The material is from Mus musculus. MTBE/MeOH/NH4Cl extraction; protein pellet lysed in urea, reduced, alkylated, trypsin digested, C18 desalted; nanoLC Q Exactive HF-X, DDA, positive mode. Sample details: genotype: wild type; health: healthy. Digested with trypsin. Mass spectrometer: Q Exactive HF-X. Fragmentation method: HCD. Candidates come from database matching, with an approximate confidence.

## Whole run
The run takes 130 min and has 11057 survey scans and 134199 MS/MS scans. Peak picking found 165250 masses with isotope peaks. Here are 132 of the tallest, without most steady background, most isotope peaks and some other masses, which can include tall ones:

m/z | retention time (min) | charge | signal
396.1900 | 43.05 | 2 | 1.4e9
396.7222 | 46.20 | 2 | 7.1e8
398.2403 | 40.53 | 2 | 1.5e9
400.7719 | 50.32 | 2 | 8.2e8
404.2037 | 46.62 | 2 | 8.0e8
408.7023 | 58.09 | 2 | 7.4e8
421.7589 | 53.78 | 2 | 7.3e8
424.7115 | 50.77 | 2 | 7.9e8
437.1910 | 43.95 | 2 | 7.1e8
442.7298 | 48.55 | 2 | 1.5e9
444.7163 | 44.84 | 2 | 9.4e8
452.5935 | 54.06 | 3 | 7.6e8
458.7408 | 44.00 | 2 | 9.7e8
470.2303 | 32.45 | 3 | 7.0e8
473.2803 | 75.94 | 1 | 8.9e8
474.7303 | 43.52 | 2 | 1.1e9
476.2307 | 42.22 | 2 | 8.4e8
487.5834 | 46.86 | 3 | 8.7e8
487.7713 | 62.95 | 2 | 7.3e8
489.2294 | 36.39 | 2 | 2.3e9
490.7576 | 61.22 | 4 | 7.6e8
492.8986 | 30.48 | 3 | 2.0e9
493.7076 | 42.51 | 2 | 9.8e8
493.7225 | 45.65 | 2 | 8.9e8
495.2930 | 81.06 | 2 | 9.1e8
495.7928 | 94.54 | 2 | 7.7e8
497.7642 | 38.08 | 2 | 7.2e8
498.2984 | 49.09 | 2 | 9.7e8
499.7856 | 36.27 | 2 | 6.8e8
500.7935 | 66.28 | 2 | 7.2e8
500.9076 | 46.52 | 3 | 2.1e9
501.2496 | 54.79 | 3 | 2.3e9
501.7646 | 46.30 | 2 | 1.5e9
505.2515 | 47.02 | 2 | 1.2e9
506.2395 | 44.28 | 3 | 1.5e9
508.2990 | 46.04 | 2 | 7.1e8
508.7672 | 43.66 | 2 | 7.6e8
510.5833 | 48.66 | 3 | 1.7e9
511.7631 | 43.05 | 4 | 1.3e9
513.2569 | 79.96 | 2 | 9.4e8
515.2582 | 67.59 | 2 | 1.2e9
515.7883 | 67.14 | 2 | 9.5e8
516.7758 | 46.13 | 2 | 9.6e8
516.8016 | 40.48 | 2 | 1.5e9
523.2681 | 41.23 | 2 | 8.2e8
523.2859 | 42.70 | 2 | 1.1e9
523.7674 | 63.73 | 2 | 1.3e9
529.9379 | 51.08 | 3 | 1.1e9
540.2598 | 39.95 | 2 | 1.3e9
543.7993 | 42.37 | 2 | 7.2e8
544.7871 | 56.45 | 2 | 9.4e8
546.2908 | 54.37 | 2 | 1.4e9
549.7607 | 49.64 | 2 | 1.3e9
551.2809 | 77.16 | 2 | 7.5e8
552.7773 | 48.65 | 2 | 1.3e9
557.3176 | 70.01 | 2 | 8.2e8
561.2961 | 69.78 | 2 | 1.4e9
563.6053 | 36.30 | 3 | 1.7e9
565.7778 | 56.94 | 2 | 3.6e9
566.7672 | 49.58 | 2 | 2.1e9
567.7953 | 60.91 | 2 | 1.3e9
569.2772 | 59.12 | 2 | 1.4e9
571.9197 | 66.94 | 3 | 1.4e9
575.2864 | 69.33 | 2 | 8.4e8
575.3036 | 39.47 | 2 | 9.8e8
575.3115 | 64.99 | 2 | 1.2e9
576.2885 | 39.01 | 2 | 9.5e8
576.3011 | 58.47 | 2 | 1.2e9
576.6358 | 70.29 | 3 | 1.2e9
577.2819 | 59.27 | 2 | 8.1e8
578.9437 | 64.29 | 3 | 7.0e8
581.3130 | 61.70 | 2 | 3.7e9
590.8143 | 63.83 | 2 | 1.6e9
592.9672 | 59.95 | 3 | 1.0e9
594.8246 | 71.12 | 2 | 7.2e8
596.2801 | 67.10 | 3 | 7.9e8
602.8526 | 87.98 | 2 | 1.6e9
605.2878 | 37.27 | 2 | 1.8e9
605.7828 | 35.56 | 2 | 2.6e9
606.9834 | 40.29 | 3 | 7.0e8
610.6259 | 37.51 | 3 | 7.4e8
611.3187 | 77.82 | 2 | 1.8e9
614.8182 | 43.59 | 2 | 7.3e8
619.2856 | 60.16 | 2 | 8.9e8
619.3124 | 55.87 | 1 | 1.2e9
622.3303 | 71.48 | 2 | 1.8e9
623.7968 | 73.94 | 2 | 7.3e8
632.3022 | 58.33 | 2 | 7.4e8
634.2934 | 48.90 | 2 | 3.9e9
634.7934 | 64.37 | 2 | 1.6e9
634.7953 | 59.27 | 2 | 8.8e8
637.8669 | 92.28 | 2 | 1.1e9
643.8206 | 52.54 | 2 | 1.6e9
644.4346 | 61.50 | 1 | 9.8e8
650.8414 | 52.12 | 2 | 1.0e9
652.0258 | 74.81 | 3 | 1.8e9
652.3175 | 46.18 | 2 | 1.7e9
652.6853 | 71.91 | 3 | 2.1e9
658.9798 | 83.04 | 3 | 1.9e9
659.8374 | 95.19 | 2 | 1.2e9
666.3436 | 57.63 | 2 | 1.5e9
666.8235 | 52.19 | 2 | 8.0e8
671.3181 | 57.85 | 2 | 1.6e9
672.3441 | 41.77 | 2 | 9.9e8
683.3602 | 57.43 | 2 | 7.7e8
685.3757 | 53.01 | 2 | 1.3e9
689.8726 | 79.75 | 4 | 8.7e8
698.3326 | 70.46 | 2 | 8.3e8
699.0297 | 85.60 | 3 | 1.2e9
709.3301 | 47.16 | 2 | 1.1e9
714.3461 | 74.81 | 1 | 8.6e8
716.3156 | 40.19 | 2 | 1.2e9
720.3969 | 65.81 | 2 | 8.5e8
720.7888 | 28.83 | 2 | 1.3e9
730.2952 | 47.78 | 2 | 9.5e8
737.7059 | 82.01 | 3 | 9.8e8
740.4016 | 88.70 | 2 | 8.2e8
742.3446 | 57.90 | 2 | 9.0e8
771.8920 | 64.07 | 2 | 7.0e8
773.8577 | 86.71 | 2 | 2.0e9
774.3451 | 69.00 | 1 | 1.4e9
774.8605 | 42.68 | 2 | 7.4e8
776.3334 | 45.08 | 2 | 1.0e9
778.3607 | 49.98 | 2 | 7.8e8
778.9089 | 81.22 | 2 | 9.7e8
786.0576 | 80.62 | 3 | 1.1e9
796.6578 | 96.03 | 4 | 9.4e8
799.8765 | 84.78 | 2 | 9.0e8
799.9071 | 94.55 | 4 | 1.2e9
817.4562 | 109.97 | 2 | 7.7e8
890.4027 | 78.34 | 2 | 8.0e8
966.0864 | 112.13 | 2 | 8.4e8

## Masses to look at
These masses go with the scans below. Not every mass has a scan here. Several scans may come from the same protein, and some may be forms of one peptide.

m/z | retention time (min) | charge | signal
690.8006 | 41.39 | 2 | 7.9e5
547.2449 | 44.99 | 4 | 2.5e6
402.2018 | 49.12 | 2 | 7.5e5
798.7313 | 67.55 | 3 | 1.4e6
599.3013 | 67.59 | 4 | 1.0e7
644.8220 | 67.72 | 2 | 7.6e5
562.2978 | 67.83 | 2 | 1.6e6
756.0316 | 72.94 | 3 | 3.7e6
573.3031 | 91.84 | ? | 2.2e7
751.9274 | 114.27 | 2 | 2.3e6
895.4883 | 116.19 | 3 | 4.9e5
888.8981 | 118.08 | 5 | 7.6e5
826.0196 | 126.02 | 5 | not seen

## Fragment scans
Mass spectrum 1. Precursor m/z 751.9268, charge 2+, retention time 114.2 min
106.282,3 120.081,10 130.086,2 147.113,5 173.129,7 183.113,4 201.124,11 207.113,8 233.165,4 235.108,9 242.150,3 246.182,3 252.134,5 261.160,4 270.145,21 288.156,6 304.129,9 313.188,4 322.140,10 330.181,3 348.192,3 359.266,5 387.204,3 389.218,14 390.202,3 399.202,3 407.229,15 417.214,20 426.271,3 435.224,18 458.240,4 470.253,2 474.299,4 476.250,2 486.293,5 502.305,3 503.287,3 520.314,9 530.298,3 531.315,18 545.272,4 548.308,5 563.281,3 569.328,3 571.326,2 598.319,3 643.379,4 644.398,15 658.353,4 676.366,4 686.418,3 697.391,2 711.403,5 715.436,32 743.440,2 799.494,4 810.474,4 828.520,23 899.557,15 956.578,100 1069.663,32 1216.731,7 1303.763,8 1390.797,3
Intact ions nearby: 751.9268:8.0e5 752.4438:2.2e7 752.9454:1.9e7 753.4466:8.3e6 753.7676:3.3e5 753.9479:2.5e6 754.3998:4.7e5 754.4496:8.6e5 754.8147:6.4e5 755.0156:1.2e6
Rank 1: VSFEQILSLPELK
Assignment confidence: fairly high, 90%
Source protein: Calcium and integrin-binding protein 1 (Cib1, Q9Z0F4)
Assignments:
mz,ion
120.081,imm(F)
147.113,y1+
486.293,y4+
799.494,y7+
686.418,y6+
130.086,y1-NH3+
Likely also present: LSSFIGAIAIGDLVK (2+, m/z 752.44): b2+ 201.124, y2+ 246.182, b3+ 288.156, y3+ 359.266, b4+ 435.224, y5+ 531.315, b5+ 548.308, y6+ 644.398, b7+ 676.366, y7+ 715.436, y8+ 828.520, y9+ 899.557, y10+ 956.578, y11+ 1069.663, y12+ 1216.731, y13+ 1303.763, y14+ 1390.797

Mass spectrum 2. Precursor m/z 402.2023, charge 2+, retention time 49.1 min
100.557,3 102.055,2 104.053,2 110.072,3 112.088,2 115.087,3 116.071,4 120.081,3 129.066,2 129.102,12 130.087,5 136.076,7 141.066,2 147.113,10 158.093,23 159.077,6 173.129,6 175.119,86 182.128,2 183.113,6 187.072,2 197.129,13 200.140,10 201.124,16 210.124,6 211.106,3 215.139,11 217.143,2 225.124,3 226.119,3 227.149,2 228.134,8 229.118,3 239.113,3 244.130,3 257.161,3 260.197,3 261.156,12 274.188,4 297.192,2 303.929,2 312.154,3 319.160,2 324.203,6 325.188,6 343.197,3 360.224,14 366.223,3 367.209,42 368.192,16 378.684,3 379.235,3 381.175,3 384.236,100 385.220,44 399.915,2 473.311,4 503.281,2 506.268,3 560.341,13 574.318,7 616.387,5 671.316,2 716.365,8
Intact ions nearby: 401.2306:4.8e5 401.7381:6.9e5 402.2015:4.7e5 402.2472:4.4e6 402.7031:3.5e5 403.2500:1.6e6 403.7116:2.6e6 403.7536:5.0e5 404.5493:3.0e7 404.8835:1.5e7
Rank 1: SE[-18.0106]VDMLK
Assignment confidence: very low, 20%
Other possibilities: S[-18.0106]EVDMLK - very low, 15%
The site of the modification is ambiguous.
Source protein: Annexin A2 (Anxa2, P07356), if the peptide is right
Assignments (top candidate):
mz,ion
129.102,y1-H2O+
147.113,y1+
716.365,y6+
130.087,y1-NH3+
260.197,y2+
506.268,y4+
104.053,imm(M)

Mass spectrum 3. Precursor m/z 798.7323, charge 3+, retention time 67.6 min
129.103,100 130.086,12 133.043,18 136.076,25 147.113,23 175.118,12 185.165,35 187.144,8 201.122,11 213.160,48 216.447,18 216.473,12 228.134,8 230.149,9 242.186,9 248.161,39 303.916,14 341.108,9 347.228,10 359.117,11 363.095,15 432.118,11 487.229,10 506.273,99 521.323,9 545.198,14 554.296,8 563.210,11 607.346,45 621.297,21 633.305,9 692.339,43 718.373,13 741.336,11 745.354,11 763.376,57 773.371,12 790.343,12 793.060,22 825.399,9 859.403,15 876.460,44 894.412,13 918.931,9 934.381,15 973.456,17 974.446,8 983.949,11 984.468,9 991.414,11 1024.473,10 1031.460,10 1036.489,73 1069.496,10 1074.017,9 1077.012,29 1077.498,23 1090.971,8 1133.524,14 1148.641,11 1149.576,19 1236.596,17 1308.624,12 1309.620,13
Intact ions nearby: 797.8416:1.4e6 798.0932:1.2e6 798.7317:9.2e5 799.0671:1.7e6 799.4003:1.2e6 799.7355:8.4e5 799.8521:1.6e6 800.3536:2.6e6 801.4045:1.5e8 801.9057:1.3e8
Rank 1: KLGEMWNNLSDNEKQPYVTK
Assignment confidence: high, 99%
Source protein: High mobility group protein B3 (Hmgb3, O54879)
Assignments:
mz,ion
129.103,y1-H2O+
607.346,y5+
248.161,y2+
1077.012,y18++
136.076,imm(Y)
147.113,y1+
793.060,precursor-NH3+++
973.456,b8+
859.403,b7+
1133.524,y19++
894.412,b15++
1309.620,y11+ iso1
718.373,y6-NH3+
1308.624,y11+
130.086,y1-NH3+
359.117,int DNE
487.229,b8++
1069.496,b9-NH3+
1024.473,b17++
347.228,y3+
341.108,int DNE-H2O
230.149,y2-H2O+
1074.017,b18++
825.399,y14++
242.186,b2+

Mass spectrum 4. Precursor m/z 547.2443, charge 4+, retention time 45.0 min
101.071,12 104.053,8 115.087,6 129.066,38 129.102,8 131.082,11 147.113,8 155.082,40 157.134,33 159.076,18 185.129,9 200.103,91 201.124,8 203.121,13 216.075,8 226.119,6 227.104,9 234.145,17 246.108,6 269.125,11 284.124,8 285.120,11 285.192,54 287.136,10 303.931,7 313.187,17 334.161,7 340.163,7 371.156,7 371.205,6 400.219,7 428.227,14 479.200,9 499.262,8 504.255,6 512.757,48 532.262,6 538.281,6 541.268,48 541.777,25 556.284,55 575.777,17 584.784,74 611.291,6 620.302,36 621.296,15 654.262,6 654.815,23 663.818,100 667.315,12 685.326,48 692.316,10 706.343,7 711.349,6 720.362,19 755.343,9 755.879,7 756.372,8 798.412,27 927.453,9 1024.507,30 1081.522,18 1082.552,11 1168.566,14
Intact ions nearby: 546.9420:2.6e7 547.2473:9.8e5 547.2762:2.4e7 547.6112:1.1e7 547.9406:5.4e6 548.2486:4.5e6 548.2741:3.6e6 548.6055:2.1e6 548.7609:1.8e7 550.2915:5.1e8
Rank 1: SC[+57.0215]GDHHPYQPQLSTVC[+57.0215]SGR
Assignment confidence: low, 60%
Source protein: LIM domain-containing protein 1 (Limd1, Q9QXD8), if the peptide is right
Assignments:
mz,ion
101.071,imm(Q)
479.200,y4+
340.163,y6++
504.255,y9++
654.262,b11++
Likely also present: AGAISASGPELEGAGHSK (3+, m/z 546.94): b2+ 129.066, y1+ 147.113, b3+ 200.103, y2+ 234.145, b4+ 313.187, y3+ 371.205, b5+ 400.219, y4+ 428.227, y5+ 499.262, y6+ 556.284, y7+ 685.326, y8+ 798.412, y9+ 927.453, y10+ 1024.507, y11+ 1081.522, y12+ 1168.566

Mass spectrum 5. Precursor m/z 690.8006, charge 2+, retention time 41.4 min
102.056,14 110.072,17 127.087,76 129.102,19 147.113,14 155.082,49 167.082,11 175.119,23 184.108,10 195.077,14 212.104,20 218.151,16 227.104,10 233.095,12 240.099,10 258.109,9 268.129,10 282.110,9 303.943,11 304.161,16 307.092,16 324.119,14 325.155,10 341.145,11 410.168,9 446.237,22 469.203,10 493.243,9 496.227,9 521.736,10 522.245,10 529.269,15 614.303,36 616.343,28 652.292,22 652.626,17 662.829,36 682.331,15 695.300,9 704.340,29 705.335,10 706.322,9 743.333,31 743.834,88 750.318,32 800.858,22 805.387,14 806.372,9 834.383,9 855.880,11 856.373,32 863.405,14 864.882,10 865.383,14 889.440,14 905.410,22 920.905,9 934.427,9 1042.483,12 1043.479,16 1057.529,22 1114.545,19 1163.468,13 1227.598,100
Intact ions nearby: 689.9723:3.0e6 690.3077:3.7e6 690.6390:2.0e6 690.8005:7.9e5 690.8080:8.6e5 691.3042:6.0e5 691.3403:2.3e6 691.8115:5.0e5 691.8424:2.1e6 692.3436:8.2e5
Rank 1: EMEQISEEEEK
Assignment confidence: fairly high, 90%
Source protein: Harmonin (Ush1c, Q9ES64)
Assignments:
mz,ion
750.318,y6+
129.102,y1-H2O+
863.405,y7+
102.056,a1+
147.113,y1+
233.095,a2+
496.227,y8++
Likely also present: NPEQNPC[+57.0215]SVHAQC[+57.0215]IEER (3+, m/z 689.97): y1+ 175.119, b2+ 212.104, y2+ 304.161, b3+ 341.145, b4+ 469.203, y5+ 706.322, y6+ 834.383, y7+ 905.410

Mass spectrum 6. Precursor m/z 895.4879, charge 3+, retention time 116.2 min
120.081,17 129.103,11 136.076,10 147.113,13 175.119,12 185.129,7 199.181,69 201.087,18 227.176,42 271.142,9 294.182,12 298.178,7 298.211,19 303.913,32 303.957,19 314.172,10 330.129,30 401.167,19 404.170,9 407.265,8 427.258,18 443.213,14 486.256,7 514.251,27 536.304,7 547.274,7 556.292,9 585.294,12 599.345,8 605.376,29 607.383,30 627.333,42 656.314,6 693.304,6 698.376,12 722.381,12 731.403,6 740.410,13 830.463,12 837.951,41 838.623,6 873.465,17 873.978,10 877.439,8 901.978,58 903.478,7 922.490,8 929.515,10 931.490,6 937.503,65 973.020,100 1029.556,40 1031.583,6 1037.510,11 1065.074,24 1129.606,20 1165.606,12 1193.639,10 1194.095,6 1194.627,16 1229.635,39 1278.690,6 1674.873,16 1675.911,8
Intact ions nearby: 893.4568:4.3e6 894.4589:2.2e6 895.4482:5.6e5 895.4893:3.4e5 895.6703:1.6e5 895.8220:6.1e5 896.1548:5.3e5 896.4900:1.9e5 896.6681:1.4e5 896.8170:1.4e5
Rank 1: IIAEEAIAAGAPVEALKDSLGEELFK
Assignment confidence: high, 99%
Source protein: Guanylate cyclase soluble subunit alpha-1 (Gucy1a1, Q9ERL9)
Assignments:
mz,ion
973.020,y19++
199.181,a2+
937.503,y18++
901.978,y17++
627.333,b6+
227.176,b2+
837.951,y15++
1029.556,y20++
1229.635,y24++
330.129,int AEE
1065.074,y21++
1129.606,y22++
401.167,int AEEA
298.211,b3+
427.258,b4+
201.087,int AE
120.081,imm(F)
873.465,y16++
1674.873,y15+
443.213,int IAEE
147.113,y1+
740.410,b7+
722.381,y6+
1165.606,y10+
294.182,y2+
129.103,y1-H2O+
1037.510,y9+
314.172,int IAE
556.292,b5+
407.265,y3+
922.490,y8+
185.129,int IA
536.304,y4+
1278.690,y11+

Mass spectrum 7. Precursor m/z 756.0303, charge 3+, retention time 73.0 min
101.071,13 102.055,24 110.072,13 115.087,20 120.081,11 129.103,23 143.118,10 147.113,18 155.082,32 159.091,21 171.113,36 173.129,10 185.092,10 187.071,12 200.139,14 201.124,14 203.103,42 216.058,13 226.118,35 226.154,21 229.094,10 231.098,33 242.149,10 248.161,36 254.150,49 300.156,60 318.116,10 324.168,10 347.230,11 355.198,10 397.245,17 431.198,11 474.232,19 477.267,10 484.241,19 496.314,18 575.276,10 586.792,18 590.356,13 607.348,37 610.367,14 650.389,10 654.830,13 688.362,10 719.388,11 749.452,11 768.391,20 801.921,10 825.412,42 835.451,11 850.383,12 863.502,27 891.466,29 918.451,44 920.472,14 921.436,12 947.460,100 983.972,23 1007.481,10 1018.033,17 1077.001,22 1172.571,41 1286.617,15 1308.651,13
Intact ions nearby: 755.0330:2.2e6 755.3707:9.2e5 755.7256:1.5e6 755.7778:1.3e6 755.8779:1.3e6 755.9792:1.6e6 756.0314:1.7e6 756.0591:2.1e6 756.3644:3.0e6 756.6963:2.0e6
Against scan 3, the neutral mass is about 128.11 Da lighter. Recurring here: scan 3's y1+, y2+, y3+, y5+, y11+, y14++ and y18++.
Rank 1: LGEMWNNLSDNEKQPYVTK
Assignment confidence: high, 99%
Source protein: High mobility group protein B3 (Hmgb3, O54879)
Assignments:
mz,ion
300.156,b3+
918.451,y15++
825.412,y14++
607.348,y5+
171.113,b2+
248.161,y2+
863.502,y7+
102.055,imm(E)
983.972,y16++
129.103,y1-H2O+
1077.001,y18++
159.091,imm(W)
768.391,y13++
147.113,y1+
1308.651,y11+
654.830,y11++
101.071,imm(Q)
431.198,b4+
347.230,y3+
143.118,a2+
Likely also present: TEPGVPVSLVNPQPSSGHFSTK (3+, m/z 755.73): b2+ 231.098, b5+ 484.241, y9+ 947.460, y11+ 1172.571, y12+ 1286.617

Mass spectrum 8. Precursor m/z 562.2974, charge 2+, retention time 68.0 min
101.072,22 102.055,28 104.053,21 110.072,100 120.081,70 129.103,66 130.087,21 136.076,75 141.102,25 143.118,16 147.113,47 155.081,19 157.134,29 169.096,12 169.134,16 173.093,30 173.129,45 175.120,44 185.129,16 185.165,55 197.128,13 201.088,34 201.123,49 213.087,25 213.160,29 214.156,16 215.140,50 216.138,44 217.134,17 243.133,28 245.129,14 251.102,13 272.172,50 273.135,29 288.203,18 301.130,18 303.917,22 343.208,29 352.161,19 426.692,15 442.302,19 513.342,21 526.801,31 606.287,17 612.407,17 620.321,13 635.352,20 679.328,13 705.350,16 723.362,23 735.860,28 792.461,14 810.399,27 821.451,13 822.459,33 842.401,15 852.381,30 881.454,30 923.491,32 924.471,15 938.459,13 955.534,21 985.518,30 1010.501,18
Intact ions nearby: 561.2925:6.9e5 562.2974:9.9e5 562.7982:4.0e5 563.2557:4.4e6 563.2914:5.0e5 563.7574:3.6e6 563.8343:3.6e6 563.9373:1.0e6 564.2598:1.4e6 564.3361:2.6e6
Rank 1: AEMYLQGALK
Assignment confidence: fairly high, 90%
Source protein: Trafficking protein particle complex subunit 10 (Trappc10, Q3TLI0)
Assignments:
mz,ion
136.076,imm(Y)
129.103,y1-H2O+
147.113,y1+
201.088,b2+
923.491,y8+
173.093,a2+
102.055,imm(E)
101.072,imm(Q)
104.053,imm(M)
130.087,y1-NH3+
792.461,y7+

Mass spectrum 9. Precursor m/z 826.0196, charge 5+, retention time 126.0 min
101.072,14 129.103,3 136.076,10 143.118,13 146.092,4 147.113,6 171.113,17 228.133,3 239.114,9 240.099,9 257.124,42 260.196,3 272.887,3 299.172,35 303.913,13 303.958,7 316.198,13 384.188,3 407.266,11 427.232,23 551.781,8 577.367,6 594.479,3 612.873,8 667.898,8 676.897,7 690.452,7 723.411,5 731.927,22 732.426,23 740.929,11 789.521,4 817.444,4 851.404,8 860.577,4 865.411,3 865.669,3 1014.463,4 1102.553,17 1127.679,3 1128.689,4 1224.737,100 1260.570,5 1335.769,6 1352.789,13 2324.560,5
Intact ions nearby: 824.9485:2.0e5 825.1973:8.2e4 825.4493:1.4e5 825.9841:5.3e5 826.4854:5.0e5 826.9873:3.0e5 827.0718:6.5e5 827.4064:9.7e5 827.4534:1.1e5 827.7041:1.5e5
Rank 1: no peptide assigned

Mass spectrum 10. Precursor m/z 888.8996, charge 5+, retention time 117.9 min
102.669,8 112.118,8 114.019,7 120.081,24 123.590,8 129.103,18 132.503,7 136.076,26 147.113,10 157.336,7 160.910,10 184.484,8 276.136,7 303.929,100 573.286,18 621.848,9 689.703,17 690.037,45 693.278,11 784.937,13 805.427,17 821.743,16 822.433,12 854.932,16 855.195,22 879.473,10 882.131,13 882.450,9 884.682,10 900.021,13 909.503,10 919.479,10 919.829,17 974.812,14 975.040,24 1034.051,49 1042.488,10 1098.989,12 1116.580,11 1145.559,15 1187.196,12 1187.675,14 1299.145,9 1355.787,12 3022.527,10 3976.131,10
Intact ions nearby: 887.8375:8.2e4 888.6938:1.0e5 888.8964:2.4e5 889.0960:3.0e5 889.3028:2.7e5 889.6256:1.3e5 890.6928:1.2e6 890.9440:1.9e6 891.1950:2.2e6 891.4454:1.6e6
Rank 1: unassigned

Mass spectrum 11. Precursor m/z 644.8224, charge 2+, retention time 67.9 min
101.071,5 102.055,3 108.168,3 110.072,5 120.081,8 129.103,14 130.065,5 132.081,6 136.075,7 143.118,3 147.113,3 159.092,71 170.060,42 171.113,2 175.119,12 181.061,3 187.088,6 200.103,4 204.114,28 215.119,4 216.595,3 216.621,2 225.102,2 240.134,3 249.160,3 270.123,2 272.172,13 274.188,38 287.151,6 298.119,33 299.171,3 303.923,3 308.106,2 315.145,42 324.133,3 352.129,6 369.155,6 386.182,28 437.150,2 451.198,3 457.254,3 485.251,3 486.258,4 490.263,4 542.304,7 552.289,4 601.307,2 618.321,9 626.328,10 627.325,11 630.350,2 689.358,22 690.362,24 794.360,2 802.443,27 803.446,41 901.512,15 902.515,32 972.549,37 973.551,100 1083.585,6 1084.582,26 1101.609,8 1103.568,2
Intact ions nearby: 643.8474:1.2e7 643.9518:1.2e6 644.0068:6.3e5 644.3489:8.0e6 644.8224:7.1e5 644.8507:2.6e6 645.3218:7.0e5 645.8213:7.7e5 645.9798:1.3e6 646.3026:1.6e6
Rank 1: FC[+57.0215]ELLPPEQR
Assignment confidence: low, 50%
Source protein: Calcium and integrin-binding protein 1 (Cib1, Q9Z0F4), if the peptide is right
Assignments:
mz,ion
175.119,y1+
626.328,y5+
120.081,imm(F)
101.071,imm(Q)
102.055,imm(E)
308.106,b2+
437.150,b3+
Likely also present: WQAVLAQTDVR (2+, m/z 643.85): y2+ 274.188, b2+ 315.145, b3+ 386.182, b4+ 485.251, y4+ 490.263, y5+ 618.321, y6+ 689.358, y7+ 802.443, y8+ 901.512, y9+ 972.549

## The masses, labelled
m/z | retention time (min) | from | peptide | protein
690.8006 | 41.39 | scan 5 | EMEQISEEEEK | Ush1c
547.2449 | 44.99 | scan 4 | SC[+57.0215]GDHHPYQPQLSTVC[+57.0215]SGR (uncertain) | Limd1, if the peptide is right
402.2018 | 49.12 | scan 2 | SE[-18.0106]VDMLK (only a guess) | Anxa2, if the peptide is right
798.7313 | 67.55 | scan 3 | KLGEMWNNLSDNEKQPYVTK | Hmgb3
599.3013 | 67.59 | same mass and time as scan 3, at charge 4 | KLGEMWNNLSDNEKQPYVTK | Hmgb3
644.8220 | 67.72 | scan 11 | FC[+57.0215]ELLPPEQR (uncertain) | Cib1, if the peptide is right
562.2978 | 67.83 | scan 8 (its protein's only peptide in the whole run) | AEMYLQGALK | Trappc10 (rests on one peptide)
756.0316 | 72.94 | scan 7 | LGEMWNNLSDNEKQPYVTK | Hmgb3
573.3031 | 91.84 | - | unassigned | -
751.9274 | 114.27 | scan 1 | VSFEQILSLPELK | Cib1
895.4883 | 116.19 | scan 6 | IIAEEAIAAGAPVEALKDSLGEELFK | Gucy1a1
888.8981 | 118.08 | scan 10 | unassigned | -
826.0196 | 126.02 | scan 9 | unassigned | -

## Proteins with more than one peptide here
- Scans 3 and 7: 2 peptides of High mobility group protein B3 (Hmgb3, O54879). These scans cover residues 126-145 of its 200 residues.